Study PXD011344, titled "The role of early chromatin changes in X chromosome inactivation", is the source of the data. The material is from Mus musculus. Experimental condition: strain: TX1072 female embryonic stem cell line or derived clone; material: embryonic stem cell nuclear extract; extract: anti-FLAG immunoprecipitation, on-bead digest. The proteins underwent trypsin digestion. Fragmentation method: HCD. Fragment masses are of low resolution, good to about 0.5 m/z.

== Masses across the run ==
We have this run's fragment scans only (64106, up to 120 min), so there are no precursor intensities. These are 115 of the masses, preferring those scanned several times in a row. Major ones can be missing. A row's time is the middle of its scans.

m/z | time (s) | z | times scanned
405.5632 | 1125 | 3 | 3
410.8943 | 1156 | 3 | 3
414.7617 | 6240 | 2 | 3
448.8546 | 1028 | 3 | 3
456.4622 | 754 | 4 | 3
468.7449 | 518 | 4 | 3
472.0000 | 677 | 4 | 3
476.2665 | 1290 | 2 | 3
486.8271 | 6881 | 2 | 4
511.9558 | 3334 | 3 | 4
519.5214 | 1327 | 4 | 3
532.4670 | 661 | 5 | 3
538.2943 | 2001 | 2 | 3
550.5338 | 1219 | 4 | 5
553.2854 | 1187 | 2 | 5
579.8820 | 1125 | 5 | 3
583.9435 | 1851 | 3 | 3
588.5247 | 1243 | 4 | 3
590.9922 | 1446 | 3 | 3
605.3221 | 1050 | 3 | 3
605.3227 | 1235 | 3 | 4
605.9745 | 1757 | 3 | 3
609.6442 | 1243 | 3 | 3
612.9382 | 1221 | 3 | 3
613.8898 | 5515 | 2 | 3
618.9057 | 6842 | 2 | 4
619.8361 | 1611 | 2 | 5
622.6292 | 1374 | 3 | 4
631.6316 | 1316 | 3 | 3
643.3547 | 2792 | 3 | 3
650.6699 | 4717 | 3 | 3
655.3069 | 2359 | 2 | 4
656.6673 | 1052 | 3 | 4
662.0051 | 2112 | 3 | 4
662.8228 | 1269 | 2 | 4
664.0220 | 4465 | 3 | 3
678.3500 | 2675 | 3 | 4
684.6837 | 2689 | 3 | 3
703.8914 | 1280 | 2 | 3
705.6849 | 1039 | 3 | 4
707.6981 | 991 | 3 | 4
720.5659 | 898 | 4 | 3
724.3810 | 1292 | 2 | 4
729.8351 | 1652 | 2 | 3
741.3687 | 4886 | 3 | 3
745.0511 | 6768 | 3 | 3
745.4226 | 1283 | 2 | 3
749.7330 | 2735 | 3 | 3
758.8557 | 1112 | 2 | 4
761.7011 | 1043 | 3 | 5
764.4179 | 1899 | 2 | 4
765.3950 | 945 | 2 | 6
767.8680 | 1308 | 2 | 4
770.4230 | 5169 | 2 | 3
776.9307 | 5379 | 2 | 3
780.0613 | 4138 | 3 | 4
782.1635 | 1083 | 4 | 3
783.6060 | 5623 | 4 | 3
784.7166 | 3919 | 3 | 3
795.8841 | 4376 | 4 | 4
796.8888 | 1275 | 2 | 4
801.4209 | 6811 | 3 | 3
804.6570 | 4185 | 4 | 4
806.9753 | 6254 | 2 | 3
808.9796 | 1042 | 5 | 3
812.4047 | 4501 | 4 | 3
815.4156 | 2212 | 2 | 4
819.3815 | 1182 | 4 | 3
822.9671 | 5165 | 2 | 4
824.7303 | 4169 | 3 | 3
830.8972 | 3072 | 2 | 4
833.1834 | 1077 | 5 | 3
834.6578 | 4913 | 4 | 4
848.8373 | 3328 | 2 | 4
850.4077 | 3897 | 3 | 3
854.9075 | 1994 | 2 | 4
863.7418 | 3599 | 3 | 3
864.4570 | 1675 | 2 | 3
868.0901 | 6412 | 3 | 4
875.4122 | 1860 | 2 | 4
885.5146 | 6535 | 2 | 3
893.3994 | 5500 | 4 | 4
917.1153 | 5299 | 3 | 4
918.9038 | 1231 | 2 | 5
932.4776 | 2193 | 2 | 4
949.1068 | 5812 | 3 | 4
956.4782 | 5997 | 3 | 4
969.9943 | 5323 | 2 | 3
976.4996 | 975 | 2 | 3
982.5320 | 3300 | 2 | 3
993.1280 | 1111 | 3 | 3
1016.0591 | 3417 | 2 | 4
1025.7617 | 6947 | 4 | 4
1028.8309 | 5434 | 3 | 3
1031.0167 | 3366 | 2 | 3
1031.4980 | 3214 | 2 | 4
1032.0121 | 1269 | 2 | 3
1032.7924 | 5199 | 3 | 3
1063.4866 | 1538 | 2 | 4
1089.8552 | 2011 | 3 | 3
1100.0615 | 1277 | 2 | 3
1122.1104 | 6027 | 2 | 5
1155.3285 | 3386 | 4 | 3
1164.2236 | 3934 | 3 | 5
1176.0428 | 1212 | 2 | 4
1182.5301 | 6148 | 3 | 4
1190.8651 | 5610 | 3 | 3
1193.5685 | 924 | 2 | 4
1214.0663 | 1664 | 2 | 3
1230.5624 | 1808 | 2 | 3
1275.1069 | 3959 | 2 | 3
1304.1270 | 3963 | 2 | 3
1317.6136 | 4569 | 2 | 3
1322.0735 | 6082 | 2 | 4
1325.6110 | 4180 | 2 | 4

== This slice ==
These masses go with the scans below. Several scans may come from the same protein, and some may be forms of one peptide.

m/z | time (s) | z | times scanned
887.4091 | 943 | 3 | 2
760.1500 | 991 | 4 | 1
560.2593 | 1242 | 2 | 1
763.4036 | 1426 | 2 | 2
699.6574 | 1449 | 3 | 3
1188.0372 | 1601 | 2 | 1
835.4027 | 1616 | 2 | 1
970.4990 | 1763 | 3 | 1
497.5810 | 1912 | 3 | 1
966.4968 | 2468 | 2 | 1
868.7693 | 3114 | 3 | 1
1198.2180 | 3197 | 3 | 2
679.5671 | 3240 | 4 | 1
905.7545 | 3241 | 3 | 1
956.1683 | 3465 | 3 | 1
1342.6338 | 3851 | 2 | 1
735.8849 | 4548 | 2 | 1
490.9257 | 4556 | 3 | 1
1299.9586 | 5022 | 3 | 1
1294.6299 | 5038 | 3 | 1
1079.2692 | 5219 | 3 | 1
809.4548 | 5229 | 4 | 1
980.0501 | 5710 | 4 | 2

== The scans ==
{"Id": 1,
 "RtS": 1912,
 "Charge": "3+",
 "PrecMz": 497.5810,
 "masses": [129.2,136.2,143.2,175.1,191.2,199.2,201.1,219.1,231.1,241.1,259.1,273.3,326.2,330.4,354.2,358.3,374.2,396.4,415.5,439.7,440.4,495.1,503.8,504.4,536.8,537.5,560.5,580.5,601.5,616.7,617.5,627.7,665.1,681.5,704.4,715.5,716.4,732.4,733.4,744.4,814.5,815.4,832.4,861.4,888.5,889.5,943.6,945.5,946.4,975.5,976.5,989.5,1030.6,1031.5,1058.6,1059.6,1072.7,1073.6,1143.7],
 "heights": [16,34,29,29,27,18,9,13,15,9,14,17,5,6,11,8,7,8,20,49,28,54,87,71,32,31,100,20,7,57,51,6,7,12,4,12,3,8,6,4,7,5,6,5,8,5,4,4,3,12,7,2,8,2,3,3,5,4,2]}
Putative IDs:
* EELIQSMDRVDR [99%]
Peak labels: 175.1 = y1, 273.3 = y4^2, 396.4 = y6^2, 439.7 = y7^2, 503.8 = y8^2, 560.5 = y9^2, 616.7 = y10^2, 681.5 = y11^2, 259.1 = b2, 601.5 = b10^2, 861.4 = y7-NH3, 989.5 = y8-NH3, 241.1 = b2-H2O, 354.2 = b3-H2O, 231.1 = a2

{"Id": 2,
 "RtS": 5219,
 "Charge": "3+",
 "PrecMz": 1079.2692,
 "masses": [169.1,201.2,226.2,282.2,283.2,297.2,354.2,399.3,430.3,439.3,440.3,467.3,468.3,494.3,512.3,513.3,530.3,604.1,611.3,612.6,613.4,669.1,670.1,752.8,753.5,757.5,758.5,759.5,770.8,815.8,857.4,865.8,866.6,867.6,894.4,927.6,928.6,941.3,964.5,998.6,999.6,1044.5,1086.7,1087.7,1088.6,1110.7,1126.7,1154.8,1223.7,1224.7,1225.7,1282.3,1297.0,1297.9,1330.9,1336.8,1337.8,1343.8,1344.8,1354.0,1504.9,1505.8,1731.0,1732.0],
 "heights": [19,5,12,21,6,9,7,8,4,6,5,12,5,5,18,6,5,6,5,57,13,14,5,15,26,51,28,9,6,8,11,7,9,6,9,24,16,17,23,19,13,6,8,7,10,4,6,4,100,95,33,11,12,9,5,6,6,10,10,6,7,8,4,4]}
Putative IDs:
* ISVETISSLRGSITQGTPALPQAGIPTEALVK picked at isotope +1 [85%]
Peak labels: 430.3 = y4, 757.5 = y7, 927.6 = y9, 998.6 = y10, 1126.7 = y11, 1223.7 = y12, 612.6 = y12^2, 1336.8 = y13, 669.1 = y13^2, 1504.9 = y15, 752.8 = y15^2, 1297.0 = y26^2, 201.2 = b2, 530.3 = b5, 1086.7 = b10, 1343.8 = b13, 815.8 = b16^2, 1731.0 = b17, 1154.8 = b23^2, 282.2 = b3-H2O, 512.3 = b5-H2O, 941.3 = b19-H2O^2, 513.3 = b5-H2O iso1, 758.5 = y7 iso1, 928.6 = y9 iso1, 999.6 = y10 iso1, 1087.7 = b10 iso1, 1224.7 = y12 iso1, 1337.8 = y13 iso1, 1344.8 = b13 iso1, 1732.0 = b17 iso1

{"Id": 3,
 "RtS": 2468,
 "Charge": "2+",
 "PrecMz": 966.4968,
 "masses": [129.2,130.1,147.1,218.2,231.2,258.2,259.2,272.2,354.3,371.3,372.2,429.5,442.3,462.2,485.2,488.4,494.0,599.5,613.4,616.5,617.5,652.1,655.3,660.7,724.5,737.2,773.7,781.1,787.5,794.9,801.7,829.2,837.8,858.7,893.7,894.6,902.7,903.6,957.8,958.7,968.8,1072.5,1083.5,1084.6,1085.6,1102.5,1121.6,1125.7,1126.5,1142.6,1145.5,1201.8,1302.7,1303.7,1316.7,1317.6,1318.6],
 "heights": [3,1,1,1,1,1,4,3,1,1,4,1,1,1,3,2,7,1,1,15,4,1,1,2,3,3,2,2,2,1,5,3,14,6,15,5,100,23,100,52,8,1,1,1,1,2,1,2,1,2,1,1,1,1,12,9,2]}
Relative to scan 1, this peptide measures about 441.26 Da heavier. Shared peaks include that scan's b2. Shifted by that mass, divided by the ion's charge: that scan's y1 to 616.5 (y5 here), y4^2 to 494.0 (y8^2 here), y8^2 to 724.5 (y12^2 here), y10^2 to 837.8 (y14^2 here).
Putative IDs:
* EELIQSMDRVDREIAK [99%]
Peak labels: 147.1 = y1, 218.2 = y2, 616.5 = y5, 494.0 = y8^2, 724.5 = y12^2, 837.8 = y14^2, 259.2 = b2, 372.2 = b3, 485.2 = b4, 1316.7 = b11, 801.7 = b13^2, 129.2 = y1-H2O, 893.7 = b15^2 or y15-NH3^2, 957.8 = precursor-H2O^2, 617.5 = y5 iso1, 1317.6 = b11 iso1

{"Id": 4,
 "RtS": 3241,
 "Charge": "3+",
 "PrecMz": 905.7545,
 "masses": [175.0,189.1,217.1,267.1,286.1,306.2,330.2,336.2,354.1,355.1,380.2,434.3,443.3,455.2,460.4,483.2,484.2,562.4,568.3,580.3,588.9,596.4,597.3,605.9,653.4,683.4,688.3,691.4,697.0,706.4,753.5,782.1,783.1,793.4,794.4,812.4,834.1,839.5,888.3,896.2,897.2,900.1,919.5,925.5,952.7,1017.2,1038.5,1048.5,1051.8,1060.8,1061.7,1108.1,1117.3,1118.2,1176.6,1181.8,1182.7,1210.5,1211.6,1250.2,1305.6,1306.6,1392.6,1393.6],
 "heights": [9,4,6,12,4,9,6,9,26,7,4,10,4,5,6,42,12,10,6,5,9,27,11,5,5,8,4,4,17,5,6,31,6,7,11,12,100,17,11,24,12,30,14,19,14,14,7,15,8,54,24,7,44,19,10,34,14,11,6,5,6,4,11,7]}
Putative IDs:
* SEHEISEIIDGLSEQENNEKQMR [99%]
Peak labels: 175.0 = y1, 306.2 = y2, 434.3 = y3, 562.4 = y4, 691.4 = y5, 919.5 = y7, 460.4 = y7^2, 1048.5 = y8, 1176.6 = y9, 588.9 = y9^2, 1392.6 = y11, 753.5 = y12^2, 782.1 = y13^2, 839.5 = y14^2, 896.2 = y15^2, 952.7 = y16^2, 1017.2 = y17^2, 1060.8 = y18^2, 1117.3 = y19^2, 1181.8 = y20^2, 1250.2 = y21^2, 217.1 = b2, 354.1 = b3, 483.2 = b4, 596.4 = b5, 683.4 = b6, 812.4 = b7, 925.5 = b8, 1038.5 = b9, 1210.5 = b11, 605.9 = b11^2, 1108.1 = y19-H2O^2, 336.2 = b3-H2O, 794.4 = b7-H2O, 189.1 = a2, 455.2 = a4, 697.0 = y11^2 or b13-H2O^2, 834.1 = y21^3 or b15^2, 900.1 = precursor-H2O^3, 355.1 = b3 iso1, 484.2 = b4 iso1, 597.3 = b5 iso1, 1211.6 = b11 iso1, 1393.6 = y11 iso1

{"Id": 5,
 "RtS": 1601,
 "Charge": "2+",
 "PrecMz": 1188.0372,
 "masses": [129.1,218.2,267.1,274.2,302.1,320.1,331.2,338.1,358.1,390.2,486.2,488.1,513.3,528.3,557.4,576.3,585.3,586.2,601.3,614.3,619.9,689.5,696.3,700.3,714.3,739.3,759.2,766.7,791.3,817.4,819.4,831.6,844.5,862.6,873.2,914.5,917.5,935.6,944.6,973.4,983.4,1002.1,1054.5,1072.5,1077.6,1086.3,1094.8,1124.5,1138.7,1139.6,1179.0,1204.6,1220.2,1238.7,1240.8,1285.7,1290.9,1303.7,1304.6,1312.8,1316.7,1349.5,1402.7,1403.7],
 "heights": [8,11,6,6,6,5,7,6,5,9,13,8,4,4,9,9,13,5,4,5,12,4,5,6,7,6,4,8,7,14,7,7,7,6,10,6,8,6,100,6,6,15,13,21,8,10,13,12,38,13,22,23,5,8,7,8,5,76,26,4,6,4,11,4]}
Putative IDs:
* ADSVDPEMQVPENTASKGEGDAK [99%]
Peak labels: 218.2 = y2, 390.2 = y4, 576.3 = y6, 791.3 = y8, 862.6 = y9, 1077.6 = y11, 1303.7 = y13, 1402.7 = y14, 831.6 = y16^2, 944.6 = y18^2, 1002.1 = y19^2, 274.2 = b3, 488.1 = b5, 585.3 = b6, 714.3 = b7, 973.4 = b9, 1072.5 = b10, 129.1 = y1-H2O, 844.5 = y9-H2O, 1285.7 = y13-H2O, 1086.3 = y21-H2O^2, 696.3 = b7-H2O, 1054.5 = b10-H2O, 557.4 = a6, 817.4 = a8, 1179.0 = precursor-H2O^2, 586.2 = b6 iso1, 1304.6 = y13 iso1, 1403.7 = y14 iso1

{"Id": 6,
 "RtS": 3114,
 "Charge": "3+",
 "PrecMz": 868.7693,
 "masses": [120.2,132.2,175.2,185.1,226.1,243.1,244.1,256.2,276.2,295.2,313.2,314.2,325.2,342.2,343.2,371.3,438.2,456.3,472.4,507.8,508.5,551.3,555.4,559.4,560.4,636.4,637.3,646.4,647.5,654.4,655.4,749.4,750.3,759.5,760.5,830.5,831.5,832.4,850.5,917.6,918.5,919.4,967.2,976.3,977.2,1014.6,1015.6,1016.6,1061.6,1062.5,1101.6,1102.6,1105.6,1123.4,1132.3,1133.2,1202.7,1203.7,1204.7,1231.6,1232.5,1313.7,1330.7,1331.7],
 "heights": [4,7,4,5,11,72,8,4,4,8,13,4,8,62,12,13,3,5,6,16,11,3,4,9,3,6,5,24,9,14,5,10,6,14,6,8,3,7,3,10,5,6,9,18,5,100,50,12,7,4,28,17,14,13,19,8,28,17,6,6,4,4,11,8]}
Putative IDs:
* NQVPSQPSTSTFQTSPSALSSTPVR [99%]
Peak labels: 175.2 = y1, 371.3 = y3, 472.4 = y4, 559.4 = y5, 646.4 = y6, 759.5 = y7, 830.5 = y8, 917.6 = y9, 1014.6 = y10, 507.8 = y10^2, 1101.6 = y11, 551.3 = y11^2, 1202.7 = y12, 1330.7 = y13, 976.3 = y19^2, 1132.3 = y22^2, 243.1 = b2, 342.2 = b3, 654.4 = b6, 256.2 = y2-H2O, 1313.7 = y13-NH3, 967.2 = y19-H2O^2, 1123.4 = y22-H2O^2, 226.1 = b2-NH3, 325.2 = b3-NH3, 636.4 = b6-H2O, 120.2 = imm. F, 560.4 = y5 iso1, 647.5 = y6 iso1, 655.4 = b6 iso1, 760.5 = y7 iso1, 831.5 = y8 iso1, 1015.6 = y10 iso1, 1102.6 = y11 iso1, 1203.7 = y12 iso1, 1331.7 = y13 iso1

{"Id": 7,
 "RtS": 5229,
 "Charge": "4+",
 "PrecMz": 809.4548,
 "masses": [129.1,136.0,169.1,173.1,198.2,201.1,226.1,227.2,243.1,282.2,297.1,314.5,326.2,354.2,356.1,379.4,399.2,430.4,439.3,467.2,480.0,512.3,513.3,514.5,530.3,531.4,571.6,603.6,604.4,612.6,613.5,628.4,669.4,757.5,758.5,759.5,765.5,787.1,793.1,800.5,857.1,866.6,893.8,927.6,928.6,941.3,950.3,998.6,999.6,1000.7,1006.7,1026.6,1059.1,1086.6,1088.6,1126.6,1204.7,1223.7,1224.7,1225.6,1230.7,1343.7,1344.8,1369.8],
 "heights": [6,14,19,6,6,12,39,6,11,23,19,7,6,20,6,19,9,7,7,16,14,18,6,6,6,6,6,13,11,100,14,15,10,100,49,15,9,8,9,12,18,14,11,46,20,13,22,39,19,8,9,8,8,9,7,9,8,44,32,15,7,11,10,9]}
Putative IDs:
* ISVETISSLRGSITQGTPALPQAGIPTEALVK [90%]
Peak labels: 430.4 = y4, 757.5 = y7, 379.4 = y7^2, 927.6 = y9, 998.6 = y10, 1126.6 = y11, 1223.7 = y12, 612.6 = y12^2, 201.1 = b2, 530.3 = b5, 1086.6 = b10, 1230.7 = b12, 1343.7 = b13, 787.1 = b15^2, 950.3 = b19^2, 1006.7 = b20^2, 129.1 = y1-H2O, 282.2 = b3-H2O, 512.3 = b5-H2O, 857.1 = b17-H2O^2, 941.3 = b19-H2O^2, 173.1 = a2, 513.3 = b5-H2O iso1, 758.5 = y7 iso1, 928.6 = y9 iso1, 999.6 = y10 iso1, 1224.7 = y12 iso1, 1344.8 = b13 iso1

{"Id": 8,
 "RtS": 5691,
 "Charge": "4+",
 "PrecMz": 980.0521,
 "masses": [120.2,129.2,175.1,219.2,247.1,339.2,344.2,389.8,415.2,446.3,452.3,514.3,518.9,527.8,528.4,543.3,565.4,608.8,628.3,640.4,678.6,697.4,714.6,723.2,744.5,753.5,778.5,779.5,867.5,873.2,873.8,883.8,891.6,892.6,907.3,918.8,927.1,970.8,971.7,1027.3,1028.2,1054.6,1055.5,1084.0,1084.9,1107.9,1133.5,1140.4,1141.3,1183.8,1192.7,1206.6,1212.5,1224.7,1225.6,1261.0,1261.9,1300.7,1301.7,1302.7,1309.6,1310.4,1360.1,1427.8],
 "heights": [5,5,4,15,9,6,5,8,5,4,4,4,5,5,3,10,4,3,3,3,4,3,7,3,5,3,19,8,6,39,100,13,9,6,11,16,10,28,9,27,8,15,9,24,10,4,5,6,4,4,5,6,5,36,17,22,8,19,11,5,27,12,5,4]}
Putative IDs:
* VFPMDAKPSLLTPPGSILISSPIKPNPLDLPQLQHR [99%]
Peak labels: 175.1 = y1, 778.5 = y6, 389.8 = y6^2, 891.6 = y7, 446.3 = y7^2, 608.8 = y10^2, 1427.8 = y12, 714.6 = y12^2, 883.8 = y15^2, 927.1 = y16^2, 970.8 = y17^2, 1027.3 = y18^2, 1084.0 = y19^2, 1140.4 = y20^2, 1183.8 = y21^2, 1212.5 = y22^2, 1261.0 = y23^2, 1309.6 = y24^2, 873.2 = y24^3, 1360.1 = y25^2, 907.3 = y25^3, 1224.7 = y34^3, 247.1 = b2, 344.2 = b3, 1300.7 = b12, 219.2 = a2, 120.2 = imm. F, 779.5 = y6 iso1, 892.6 = y7 iso1, 1301.7 = b12 iso1

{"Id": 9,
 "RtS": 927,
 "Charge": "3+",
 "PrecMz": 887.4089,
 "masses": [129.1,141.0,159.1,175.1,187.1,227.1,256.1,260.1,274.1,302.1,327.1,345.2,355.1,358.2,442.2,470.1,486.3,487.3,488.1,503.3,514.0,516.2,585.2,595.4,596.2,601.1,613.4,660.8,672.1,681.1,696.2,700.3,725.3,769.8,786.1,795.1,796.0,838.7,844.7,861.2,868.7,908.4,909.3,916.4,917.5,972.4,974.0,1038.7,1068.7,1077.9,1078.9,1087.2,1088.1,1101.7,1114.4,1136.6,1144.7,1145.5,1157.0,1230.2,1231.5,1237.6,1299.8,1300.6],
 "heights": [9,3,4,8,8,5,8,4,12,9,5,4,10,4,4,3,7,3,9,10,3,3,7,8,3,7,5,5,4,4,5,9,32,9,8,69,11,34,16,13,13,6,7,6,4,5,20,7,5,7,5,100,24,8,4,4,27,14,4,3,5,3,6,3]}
Compared with scan 5, the neutral mass is about 285.15 Da heavier. The peaks in common include that scan's b3, b5 and b6. Moved by the same mass, divided by the ion's charge: that scan's y2 to 503.3 (y4 here), y6 to 861.2 (y8 here), y16^2 to 974.0 (y18^2 here), y18^2 to 1087.2 (y20^2 here), y19^2 to 1144.7 (y21^2 here).
Putative IDs:
* ADSVDPEMQVPENTASKGEGDAKER [99%]
Peak labels: 175.1 = y1, 503.3 = y4, 861.2 = y8, 795.1 = y15^2, 844.7 = y16^2, 908.4 = y17^2, 974.0 = y18^2, 1038.7 = y19^2, 1087.2 = y20^2, 725.3 = y20^3, 1144.7 = y21^2, 1237.6 = y23^2, 187.1 = b2, 274.1 = b3, 488.1 = b5, 585.2 = b6, 256.1 = b3-H2O, 355.1 = b4-H2O, 470.1 = b5-H2O, 696.2 = b7-H2O, 159.1 = a2, 345.2 = a4

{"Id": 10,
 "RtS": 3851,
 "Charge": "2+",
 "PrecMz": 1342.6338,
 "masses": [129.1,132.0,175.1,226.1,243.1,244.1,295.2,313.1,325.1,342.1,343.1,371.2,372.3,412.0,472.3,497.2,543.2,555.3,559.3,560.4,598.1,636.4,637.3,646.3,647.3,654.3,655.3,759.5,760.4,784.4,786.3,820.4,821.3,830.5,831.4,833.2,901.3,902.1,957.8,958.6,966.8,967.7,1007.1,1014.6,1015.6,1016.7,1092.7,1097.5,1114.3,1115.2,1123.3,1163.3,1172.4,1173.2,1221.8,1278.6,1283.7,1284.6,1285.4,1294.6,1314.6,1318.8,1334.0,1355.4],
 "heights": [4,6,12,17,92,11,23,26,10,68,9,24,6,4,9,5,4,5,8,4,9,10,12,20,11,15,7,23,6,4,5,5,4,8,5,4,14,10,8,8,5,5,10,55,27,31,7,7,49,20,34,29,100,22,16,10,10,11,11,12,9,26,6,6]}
Compared with scan 6, this peptide measures about 79.97 Da heavier. The peaks in common include scan 6's y1, y3, y4, y5, y6, y7, y8 and y10. Shifted by that mass, divided by the ion's charge: scan 6's y22^2 to 1172.4.
Putative IDs:
* NQVPSQPSTSTFQTS[+79.9663]PSALSSTPVR [85%]
Peak labels: 175.1 = y1, 371.2 = y3, 472.3 = y4, 559.3 = y5, 646.3 = y6, 759.5 = y7, 830.5 = y8, 1014.6 = y10, 1172.4 = y22^2, 1221.8 = y23^2, 243.1 = b2, 342.1 = b3, 654.3 = b6, 1007.1 = y19-H2O^2, 226.1 = b2-NH3, 325.1 = b3-NH3, 636.4 = b6-H2O, 637.3 = b6-NH3, 820.4 = b8-H2O, 1123.3 = y21^2 or y22-H3PO4^2, 372.3 = y3 iso1, 647.3 = y6 iso1, 655.3 = b6 iso1, 760.4 = y7 iso1, 831.4 = y8 iso1, 1015.6 = y10 iso1

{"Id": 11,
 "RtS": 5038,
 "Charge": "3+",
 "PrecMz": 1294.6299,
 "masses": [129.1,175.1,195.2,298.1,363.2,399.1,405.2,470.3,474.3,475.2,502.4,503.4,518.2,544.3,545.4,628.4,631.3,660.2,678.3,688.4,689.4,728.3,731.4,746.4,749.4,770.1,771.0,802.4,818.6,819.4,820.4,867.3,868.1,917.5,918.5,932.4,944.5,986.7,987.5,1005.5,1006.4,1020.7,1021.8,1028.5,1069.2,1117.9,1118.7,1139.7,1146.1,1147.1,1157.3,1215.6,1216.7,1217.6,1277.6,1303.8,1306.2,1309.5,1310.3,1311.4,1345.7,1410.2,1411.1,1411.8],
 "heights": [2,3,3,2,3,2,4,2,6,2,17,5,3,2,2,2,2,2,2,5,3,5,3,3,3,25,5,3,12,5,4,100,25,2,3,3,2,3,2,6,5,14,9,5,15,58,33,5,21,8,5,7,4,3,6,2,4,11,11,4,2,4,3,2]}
Putative IDs:
* SMTSEAAAANAAAAATEEPPPPLPPPPEPISTEPVETSR [90%]
Peak labels: 175.1 = y1, 363.2 = y3, 688.4 = y6, 918.5 = y8, 1215.6 = y11, 770.1 = y14^2, 818.6 = y15^2, 867.3 = y16^2, 1020.7 = y19^2, 1069.2 = y20^2, 1117.9 = y21^2, 678.3 = b7, 749.4 = b8, 474.3 = y4-H2O, 518.2 = b5-H2O, 731.4 = b8-H2O, 802.4 = b9-H2O, 917.5 = b10-NH3, 475.2 = y4-H2O iso1, 1216.7 = y11 iso1

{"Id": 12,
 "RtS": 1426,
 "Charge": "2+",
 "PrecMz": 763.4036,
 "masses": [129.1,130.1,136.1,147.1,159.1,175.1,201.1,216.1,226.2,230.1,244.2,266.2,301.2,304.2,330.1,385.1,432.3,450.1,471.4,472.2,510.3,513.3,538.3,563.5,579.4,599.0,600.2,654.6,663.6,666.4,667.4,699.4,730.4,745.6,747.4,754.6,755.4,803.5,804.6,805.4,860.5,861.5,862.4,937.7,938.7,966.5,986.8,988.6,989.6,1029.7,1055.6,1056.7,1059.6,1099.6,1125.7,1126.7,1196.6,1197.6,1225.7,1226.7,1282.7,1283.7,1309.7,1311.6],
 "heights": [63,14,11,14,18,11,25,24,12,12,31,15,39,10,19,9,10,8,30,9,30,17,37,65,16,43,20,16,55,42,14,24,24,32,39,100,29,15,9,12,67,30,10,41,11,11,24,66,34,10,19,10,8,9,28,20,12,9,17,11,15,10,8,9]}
Putative IDs:
* AEEAHKIFEGLGPK [99%]
Peak labels: 147.1 = y1, 244.2 = y2, 301.2 = y3, 471.4 = y5, 747.4 = y7, 860.5 = y8, 988.6 = y9, 1125.7 = y10, 563.5 = y10^2, 1196.6 = y11, 599.0 = y11^2, 663.6 = y12^2, 201.1 = b2, 330.1 = b3, 538.3 = b5, 666.4 = b6, 1055.6 = b9, 1225.7 = b11, 1282.7 = b12, 129.1 = y1-H2O, 226.2 = y2-H2O, 730.4 = y7-NH3, 654.6 = y12-H2O^2, 510.3 = a5, 754.6 = precursor-H2O^2, 472.2 = y5 iso1, 667.4 = b6 iso1, 861.5 = y8 iso1, 989.6 = y9 iso1, 1056.7 = b9 iso1, 1126.7 = y10 iso1, 1197.6 = y11 iso1, 1226.7 = b11 iso1, 1283.7 = b12 iso1

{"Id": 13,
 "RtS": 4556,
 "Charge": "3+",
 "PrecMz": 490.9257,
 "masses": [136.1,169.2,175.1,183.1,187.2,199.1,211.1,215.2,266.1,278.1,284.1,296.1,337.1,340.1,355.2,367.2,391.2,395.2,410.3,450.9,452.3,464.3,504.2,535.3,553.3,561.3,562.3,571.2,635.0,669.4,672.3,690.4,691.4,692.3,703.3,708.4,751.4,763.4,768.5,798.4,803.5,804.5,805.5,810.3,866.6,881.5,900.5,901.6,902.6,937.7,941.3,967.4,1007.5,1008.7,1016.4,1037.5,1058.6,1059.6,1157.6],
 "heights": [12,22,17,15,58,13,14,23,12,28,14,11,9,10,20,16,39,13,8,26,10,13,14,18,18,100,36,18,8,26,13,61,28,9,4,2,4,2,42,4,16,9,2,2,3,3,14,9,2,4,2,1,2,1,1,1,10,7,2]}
Putative IDs:
* ESPVSAPLEGLICR [99%]
Peak labels: 175.1 = y1, 278.1 = y2, 391.2 = y3, 504.2 = y4, 561.3 = y5, 690.4 = y6, 803.5 = y7, 900.5 = y8, 450.9 = y8^2, 1058.6 = y10, 1157.6 = y11, 571.2 = b6, 672.3 = y6-H2O, 199.1 = b2-H2O, 296.1 = b3-H2O, 395.2 = b4-H2O, 553.3 = b6-H2O, 763.4 = b8-H2O, 562.3 = y5 iso1, 691.4 = y6 iso1, 804.5 = y7 iso1, 901.6 = y8 iso1, 1059.6 = y10 iso1

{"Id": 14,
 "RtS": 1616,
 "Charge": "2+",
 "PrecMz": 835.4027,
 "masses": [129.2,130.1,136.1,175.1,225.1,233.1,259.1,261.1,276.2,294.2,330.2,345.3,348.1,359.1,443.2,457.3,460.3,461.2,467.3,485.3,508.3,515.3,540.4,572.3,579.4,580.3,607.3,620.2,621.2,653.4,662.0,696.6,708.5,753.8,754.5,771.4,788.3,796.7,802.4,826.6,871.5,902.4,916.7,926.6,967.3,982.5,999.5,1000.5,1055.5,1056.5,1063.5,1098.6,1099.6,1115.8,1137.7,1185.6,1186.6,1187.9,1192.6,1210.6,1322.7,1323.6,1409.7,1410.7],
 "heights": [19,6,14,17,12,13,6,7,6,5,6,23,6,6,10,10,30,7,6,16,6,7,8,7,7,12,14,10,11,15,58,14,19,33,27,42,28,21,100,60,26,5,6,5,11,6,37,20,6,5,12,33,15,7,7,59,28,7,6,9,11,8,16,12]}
Putative IDs:
* YPSHSVQYTFPSTR [99%]
Peak labels: 175.1 = y1, 276.2 = y2, 460.3 = y4, 607.3 = y5, 708.5 = y6, 871.5 = y7, 999.5 = y8, 1098.6 = y9, 1185.6 = y10, 1322.7 = y11, 662.0 = y11^2, 1409.7 = y12, 753.8 = y13^2, 261.1 = b2, 348.1 = b3, 485.3 = b4, 572.3 = b5, 1063.5 = b9, 1210.6 = b10, 259.1 = y2-NH3, 345.3 = y3-H2O, 443.2 = y4-NH3, 982.5 = y8-NH3, 696.6 = y12-H2O^2, 330.2 = b3-H2O, 467.3 = b4-H2O, 653.4 = b6-H2O, 1192.6 = b10-H2O, 233.1 = a2, 457.3 = a4, 771.4 = a7, 826.6 = precursor-H2O^2, 461.2 = y4 iso1, 1000.5 = y8 iso1, 1099.6 = y9 iso1, 1186.6 = y10 iso1, 1323.6 = y11 iso1, 1410.7 = y12 iso1

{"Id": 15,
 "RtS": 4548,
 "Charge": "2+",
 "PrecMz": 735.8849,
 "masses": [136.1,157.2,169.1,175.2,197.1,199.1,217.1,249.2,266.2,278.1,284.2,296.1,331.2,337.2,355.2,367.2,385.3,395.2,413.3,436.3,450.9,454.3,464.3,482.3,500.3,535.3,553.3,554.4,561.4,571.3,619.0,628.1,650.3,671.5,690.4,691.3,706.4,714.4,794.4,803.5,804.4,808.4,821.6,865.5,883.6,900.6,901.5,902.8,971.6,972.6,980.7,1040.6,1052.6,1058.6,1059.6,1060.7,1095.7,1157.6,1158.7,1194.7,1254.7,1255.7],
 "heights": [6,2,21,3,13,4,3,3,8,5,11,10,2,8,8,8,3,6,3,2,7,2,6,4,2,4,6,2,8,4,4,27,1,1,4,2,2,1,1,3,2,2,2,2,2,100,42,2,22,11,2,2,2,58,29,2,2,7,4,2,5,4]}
The same neutral mass as scan 13, at another charge and at about the same time. Shared peaks include that scan's y2, y5, y6, y7, y8, y8^2, y10 and y11.
Putative IDs:
* ESPVSAPLEGLICR [99%]
Peak labels: 175.2 = y1, 278.1 = y2, 561.4 = y5, 690.4 = y6, 803.5 = y7, 900.6 = y8, 450.9 = y8^2, 971.6 = y9, 1058.6 = y10, 1157.6 = y11, 1254.7 = y12, 628.1 = y12^2, 217.1 = b2, 413.3 = b4, 500.3 = b5, 571.3 = b6, 157.2 = y1-H2O, 883.6 = y8-NH3, 1040.6 = y10-H2O, 199.1 = b2-H2O, 296.1 = b3-H2O, 395.2 = b4-H2O, 482.3 = b5-H2O, 553.3 = b6-H2O, 650.3 = b7-H2O, 385.3 = a4, 1052.6 = a11, 554.4 = b6-H2O iso1, 691.3 = y6 iso1, 901.5 = y8 iso1, 972.6 = y9 iso1, 1059.6 = y10 iso1, 1158.7 = y11 iso1, 1255.7 = y12 iso1

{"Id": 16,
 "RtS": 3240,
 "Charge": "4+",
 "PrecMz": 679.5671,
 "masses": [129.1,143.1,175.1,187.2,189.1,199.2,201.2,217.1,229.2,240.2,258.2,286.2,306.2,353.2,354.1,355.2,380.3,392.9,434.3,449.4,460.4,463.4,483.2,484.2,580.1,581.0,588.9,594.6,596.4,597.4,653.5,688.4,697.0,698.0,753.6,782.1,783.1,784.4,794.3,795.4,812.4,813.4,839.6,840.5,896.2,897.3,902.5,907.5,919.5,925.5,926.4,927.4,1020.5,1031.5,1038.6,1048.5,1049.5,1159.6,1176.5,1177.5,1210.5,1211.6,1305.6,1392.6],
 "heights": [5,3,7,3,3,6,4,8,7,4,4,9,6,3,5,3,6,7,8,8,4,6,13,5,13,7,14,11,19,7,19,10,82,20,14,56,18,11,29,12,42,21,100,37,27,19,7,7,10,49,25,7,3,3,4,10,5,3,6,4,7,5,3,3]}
The same neutral mass as scan 4, at another charge and at about the same time. The peaks in common include scan 4's y8, y9, y9^2, y11, y12^2, y13^2, y14^2 and y15^2.
Putative IDs:
* SEHEISEIIDGLSEQENNEKQMR [99%]
Peak labels: 175.1 = y1, 306.2 = y2, 434.3 = y3, 919.5 = y7, 460.4 = y7^2, 1048.5 = y8, 1176.5 = y9, 588.9 = y9^2, 1392.6 = y11, 697.0 = y11^2, 753.6 = y12^2, 782.1 = y13^2, 839.6 = y14^2, 896.2 = y15^2, 217.1 = b2, 354.1 = b3, 483.2 = b4, 596.4 = b5, 812.4 = b7, 925.5 = b8, 463.4 = b8^2, 1038.6 = b9, 1210.5 = b11, 902.5 = y7-NH3, 1031.5 = y8-NH3, 1159.6 = y9-NH3, 199.2 = b2-H2O, 794.3 = b7-H2O, 907.5 = b8-H2O, 1020.5 = b9-H2O, 189.1 = a2, 784.4 = a7, 653.5 = y10^2 or b12-H2O^2, 484.2 = b4 iso1, 597.4 = b5 iso1, 795.4 = b7-H2O iso1, 813.4 = b7 iso1, 926.4 = b8 iso1, 1049.5 = y8 iso1, 1177.5 = y9 iso1, 1211.6 = b11 iso1

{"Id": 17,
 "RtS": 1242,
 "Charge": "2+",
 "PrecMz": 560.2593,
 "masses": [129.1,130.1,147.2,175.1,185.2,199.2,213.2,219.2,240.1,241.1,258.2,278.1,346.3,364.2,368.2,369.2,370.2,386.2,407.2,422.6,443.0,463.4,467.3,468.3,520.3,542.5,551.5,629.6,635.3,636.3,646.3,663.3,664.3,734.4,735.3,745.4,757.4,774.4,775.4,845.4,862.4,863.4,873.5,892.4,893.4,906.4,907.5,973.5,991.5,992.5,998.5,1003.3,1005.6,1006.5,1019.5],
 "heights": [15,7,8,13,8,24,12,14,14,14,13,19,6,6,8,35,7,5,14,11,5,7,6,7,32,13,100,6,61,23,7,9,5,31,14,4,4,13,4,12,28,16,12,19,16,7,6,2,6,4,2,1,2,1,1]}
Putative IDs:
* QEQVDLECR [99%]
Peak labels: 175.1 = y1, 278.1 = y2, 407.2 = y3, 520.3 = y4, 635.3 = y5, 734.4 = y6, 862.4 = y7, 991.5 = y8, 258.2 = b2, 386.2 = b3, 845.4 = y7-NH3, 973.5 = y8-H2O, 240.1 = b2-H2O, 241.1 = b2-NH3, 368.2 = b3-H2O, 369.2 = b3-NH3, 467.3 = b4-H2O, 468.3 = b4-NH3, 551.5 = precursor-H2O^2, 370.2 = b3-NH3 iso1, 636.3 = y5 iso1, 735.3 = y6 iso1, 863.4 = y7 iso1, 992.5 = y8 iso1

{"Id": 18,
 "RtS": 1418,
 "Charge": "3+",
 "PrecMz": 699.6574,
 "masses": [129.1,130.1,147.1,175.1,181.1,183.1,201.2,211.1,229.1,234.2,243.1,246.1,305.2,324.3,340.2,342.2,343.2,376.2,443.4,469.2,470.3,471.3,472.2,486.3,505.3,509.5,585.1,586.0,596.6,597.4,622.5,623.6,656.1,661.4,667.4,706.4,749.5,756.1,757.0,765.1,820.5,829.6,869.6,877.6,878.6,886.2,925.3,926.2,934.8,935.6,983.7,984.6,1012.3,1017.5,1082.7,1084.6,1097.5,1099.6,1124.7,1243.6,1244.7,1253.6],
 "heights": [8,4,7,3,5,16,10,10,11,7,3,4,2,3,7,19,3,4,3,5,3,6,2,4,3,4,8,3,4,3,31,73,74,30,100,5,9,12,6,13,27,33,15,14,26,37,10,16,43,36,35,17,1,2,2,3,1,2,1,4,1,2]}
Putative IDs:
* MPIEESS[+79.9663]PEKVREEAASK [70%]
* MPIEES[+79.9663]SPEKVREEAASK [30%]
Peak labels under the best match: 147.1 = y1, 234.2 = y2, 305.2 = y3, 376.2 = y4, 505.3 = y5, 1017.5 = y9, 509.5 = y9^2, 1243.6 = y11, 622.5 = y11^2, 749.5 = y13^2, 878.6 = y15^2, 983.7 = y17^2, 656.1 = y17^3, 229.1 = b2, 342.2 = b3, 471.3 = b4, 129.1 = y1-H2O, 765.1 = y14-H3PO4^2, 829.6 = y15-H3PO4^2, 869.6 = y15-H2O^2, 886.2 = y16-H3PO4^2, 926.2 = y16-H2O^2, 211.1 = b2-H2O, 324.3 = b3-H2O, 201.2 = a2, 623.6 = y16^3 or y17-H3PO4^3, 934.8 = y16^2 or y17-H3PO4^2, 667.4 = precursor-H3PO4^3, 472.2 = b4 iso1, 1244.7 = y11 iso1

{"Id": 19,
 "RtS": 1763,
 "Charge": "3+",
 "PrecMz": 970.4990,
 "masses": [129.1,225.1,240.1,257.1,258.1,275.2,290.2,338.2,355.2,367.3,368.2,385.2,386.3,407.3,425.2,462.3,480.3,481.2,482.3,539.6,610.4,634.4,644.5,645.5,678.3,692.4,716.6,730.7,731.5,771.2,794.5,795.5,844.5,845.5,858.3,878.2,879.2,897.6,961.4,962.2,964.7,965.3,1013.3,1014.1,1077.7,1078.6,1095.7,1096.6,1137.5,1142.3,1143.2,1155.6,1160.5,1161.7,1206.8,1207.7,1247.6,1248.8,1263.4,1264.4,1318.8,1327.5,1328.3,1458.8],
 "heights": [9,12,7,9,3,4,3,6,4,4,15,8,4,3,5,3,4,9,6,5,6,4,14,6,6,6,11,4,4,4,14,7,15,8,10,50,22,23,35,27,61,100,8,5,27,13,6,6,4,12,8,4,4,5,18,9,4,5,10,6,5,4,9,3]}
Putative IDs:
* QQQLEEEAAKPPEPEKPVSPPPVEQK [90%]
Peak labels: 275.2 = y2, 794.5 = y7, 539.6 = y10^2, 716.6 = y13^2, 878.2 = y16^2, 1013.3 = y19^2, 1142.3 = y21^2, 1206.8 = y22^2, 1263.4 = y23^2, 1327.5 = y24^2, 257.1 = b2, 385.2 = b3, 965.3 = b17^2, 240.1 = b2-NH3, 367.3 = b3-H2O, 368.2 = b3-NH3, 480.3 = b4-H2O, 481.2 = b4-NH3, 610.4 = b5-NH3, 1137.5 = b10-H2O, 129.1 = y1-H2O or b2^2, 1077.7 = y10 or y20^2, 964.7 = precursor-H2O^3, 795.5 = y7 iso1

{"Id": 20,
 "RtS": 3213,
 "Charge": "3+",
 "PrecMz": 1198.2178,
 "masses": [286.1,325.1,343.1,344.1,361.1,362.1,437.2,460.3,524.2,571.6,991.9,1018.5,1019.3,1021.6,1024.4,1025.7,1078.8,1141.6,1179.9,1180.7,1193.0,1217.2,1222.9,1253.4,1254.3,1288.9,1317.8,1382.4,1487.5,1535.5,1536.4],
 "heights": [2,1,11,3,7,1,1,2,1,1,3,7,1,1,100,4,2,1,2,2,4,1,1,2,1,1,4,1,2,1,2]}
Putative IDs:
* [+42.0106]-SSSGYPPNQGAFSTEQSRYPSHSVQYTFPSTR [60%]
Peak labels: 1179.9 = y20^2, 991.9 = y26^3, 361.1 = b4, 524.2 = b5, 286.1 = b3-H2O, 343.1 = b4-H2O, 362.1 = b4 iso1

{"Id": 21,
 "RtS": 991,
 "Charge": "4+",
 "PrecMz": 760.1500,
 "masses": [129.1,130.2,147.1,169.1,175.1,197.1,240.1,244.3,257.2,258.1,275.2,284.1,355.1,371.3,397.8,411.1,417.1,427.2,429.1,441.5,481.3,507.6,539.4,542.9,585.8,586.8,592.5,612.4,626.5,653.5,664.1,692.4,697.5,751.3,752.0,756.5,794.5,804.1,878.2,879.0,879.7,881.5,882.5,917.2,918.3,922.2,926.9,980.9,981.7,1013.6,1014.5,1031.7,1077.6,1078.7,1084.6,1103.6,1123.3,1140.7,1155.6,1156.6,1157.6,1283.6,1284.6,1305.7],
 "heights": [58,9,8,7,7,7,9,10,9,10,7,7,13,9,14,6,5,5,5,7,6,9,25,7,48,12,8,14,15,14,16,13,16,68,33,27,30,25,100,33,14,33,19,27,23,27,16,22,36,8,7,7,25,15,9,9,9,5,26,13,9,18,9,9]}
Relative to scan 19, the neutral mass is about 128.10 Da heavier. Recurring here: scan 19's y2, y7, y10^2 and y16^2.
Putative IDs:
* KQQQLEEEAAKPPEPEKPVSPPPVEQK [99%]
Peak labels: 147.1 = y1, 275.2 = y2, 697.5 = y6, 794.5 = y7, 397.8 = y7^2, 881.5 = y8, 441.5 = y8^2, 539.4 = y10^2, 878.2 = y16^2, 585.8 = y16^3, 626.5 = b5, 1013.6 = b8, 507.6 = b8^2, 1084.6 = b9, 542.9 = b9^2, 1155.6 = b10, 1283.6 = b11, 804.1 = b14^2, 917.2 = b16^2, 258.1 = y2-NH3, 240.1 = b2-NH3, 129.1 = y1-H2O or b2^2, 922.2 = b25^3 or y25-H2O^3, 980.9 = b17^2 or y9, 1077.6 = y10 or y20^2, 882.5 = y8 iso1, 1156.6 = b10 iso1, 1284.6 = b11 iso1

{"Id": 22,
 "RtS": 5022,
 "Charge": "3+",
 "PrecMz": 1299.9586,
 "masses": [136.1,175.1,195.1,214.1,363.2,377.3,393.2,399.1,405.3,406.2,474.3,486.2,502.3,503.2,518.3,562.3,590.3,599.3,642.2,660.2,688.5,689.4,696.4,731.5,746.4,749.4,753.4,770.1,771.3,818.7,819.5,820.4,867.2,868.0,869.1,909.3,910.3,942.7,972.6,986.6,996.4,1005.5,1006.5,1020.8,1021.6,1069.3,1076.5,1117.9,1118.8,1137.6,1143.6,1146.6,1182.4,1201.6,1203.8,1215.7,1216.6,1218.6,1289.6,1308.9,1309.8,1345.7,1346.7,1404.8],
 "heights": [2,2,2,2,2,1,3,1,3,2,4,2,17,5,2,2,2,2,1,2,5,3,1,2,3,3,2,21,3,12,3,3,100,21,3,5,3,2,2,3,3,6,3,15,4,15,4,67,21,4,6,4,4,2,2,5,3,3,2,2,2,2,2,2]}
Against scan 11, the neutral mass is about 15.99 Da heavier. Shared peaks include that scan's y6, y11, y14^2, y15^2, y16^2, y19^2, y20^2 and y21^2.
Putative IDs:
* SM[+15.9949]TSEAAAANAAAAATEEPPPPLPPPPEPISTEPVETSR [75%]
* SMTSEAAAANAAAAATEEP[+15.9949]PPPLPPPPEPISTEPVETSR [10%]
Peak labels under the best match: 688.5 = y6, 1005.5 = y9, 1215.7 = y11, 770.1 = y14^2, 818.7 = y15^2, 867.2 = y16^2, 1020.8 = y19^2, 1069.3 = y20^2, 1117.9 = y21^2, 1182.4 = y22^2, 1021.6 = b11, 474.3 = y4-H2O, 405.3 = b4-H2O, 502.3 = b11-H2O^2, 1146.6 = b13-NH3, 689.4 = y6 iso1, 1006.5 = y9 iso1

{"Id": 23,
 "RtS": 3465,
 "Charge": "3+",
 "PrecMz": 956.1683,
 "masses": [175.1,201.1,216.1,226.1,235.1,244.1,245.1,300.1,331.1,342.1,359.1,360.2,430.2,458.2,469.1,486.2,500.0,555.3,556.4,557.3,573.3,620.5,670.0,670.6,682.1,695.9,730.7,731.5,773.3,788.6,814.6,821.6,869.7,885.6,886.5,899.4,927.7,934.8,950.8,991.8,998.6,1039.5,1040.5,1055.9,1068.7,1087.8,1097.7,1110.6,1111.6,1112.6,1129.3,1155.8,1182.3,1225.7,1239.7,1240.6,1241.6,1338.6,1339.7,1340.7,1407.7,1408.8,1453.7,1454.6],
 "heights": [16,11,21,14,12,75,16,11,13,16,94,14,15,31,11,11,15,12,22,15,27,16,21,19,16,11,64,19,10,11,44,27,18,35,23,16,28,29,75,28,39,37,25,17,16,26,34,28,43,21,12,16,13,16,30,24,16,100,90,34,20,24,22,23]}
Putative IDs:
* SPNREWEVLQPAPHQVITNLPEGVR [99%]
Peak labels: 175.1 = y1, 331.1 = y3, 557.3 = y5, 998.6 = y9, 1097.7 = y10, 1225.7 = y11, 682.1 = y12^2, 730.7 = y13^2, 814.6 = y15^2, 899.4 = b7, 1111.6 = b9, 1239.7 = b10, 620.5 = b10^2, 1407.7 = b12, 821.6 = b14^2, 991.8 = b17^2, 1155.8 = b20^2, 869.7 = y16-H2O^2, 500.0 = b8^2 or y9^2, 556.4 = b9^2 or a5, 885.6 = b15^2 or y8, 1112.6 = b9 iso1, 1240.6 = b10 iso1

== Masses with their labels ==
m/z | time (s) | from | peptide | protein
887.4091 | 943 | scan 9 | ADSVDPEMQVPENTASKGEGDAKER | Ncor1
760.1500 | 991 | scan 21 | KQQQLEEEAAKPPEPEKPVSPPPVEQK | Ncor1
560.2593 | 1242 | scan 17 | QEQVDLECR | Ncor1
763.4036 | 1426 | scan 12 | AEEAHKIFEGLGPK | Ncor1
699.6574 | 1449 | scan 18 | MPIEESS[+79.9663]PEKVREEAASK (site uncertain) | Ncor1
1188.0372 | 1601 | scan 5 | ADSVDPEMQVPENTASKGEGDAK | Ncor1
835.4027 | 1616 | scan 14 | YPSHSVQYTFPSTR | a variant or close relative of Ncor1
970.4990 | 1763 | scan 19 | QQQLEEEAAKPPEPEKPVSPPPVEQK | Ncor1
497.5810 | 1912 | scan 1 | EELIQSMDRVDR | Ncor1
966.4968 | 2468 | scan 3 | EELIQSMDRVDREIAK | Ncor1
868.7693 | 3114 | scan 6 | NQVPSQPSTSTFQTSPSALSSTPVR | a variant or close relative of Ncor1
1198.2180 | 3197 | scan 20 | [+42.0106]-SSSGYPPNQGAFSTEQSRYPSHSVQYTFPSTR (uncertain) | a variant or close relative of Ncor1, if the peptide is right
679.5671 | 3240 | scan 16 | SEHEISEIIDGLSEQENNEKQMR | Ncor1
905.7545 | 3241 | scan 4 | SEHEISEIIDGLSEQENNEKQMR | Ncor1
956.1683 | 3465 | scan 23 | SPNREWEVLQPAPHQVITNLPEGVR | Ncor1
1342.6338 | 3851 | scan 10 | NQVPSQPSTSTFQTS[+79.9663]PSALSSTPVR | a variant or close relative of Ncor1
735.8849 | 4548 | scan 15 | ESPVSAPLEGLICR | Ncor1
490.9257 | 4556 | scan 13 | ESPVSAPLEGLICR | Ncor1
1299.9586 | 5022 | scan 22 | SM[+15.9949]TSEAAAANAAAAATEEPPPPLPPPPEPISTEPVETSR (site uncertain) | Ncor1
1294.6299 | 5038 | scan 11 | SMTSEAAAANAAAAATEEPPPPLPPPPEPISTEPVETSR | Ncor1
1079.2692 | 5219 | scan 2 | ISVETISSLRGSITQGTPALPQAGIPTEALVK picked at isotope +1 | Ncor1
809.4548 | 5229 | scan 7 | ISVETISSLRGSITQGTPALPQAGIPTEALVK | Ncor1
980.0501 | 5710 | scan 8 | VFPMDAKPSLLTPPGSILISSPIKPNPLDLPQLQHR | a variant or close relative of Ncor1

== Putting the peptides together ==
- Scans 1, 2, 3, 4, 5, 6, 7, 8, 9, 10, 11, 12, 13, 14, 15, 16, 17, 18, 19, 21, 22 and 23: 17 peptides of Nuclear receptor corepressor 1 (Ncor1, Q60974) or of its close relatives. Scan 20 may belong here too.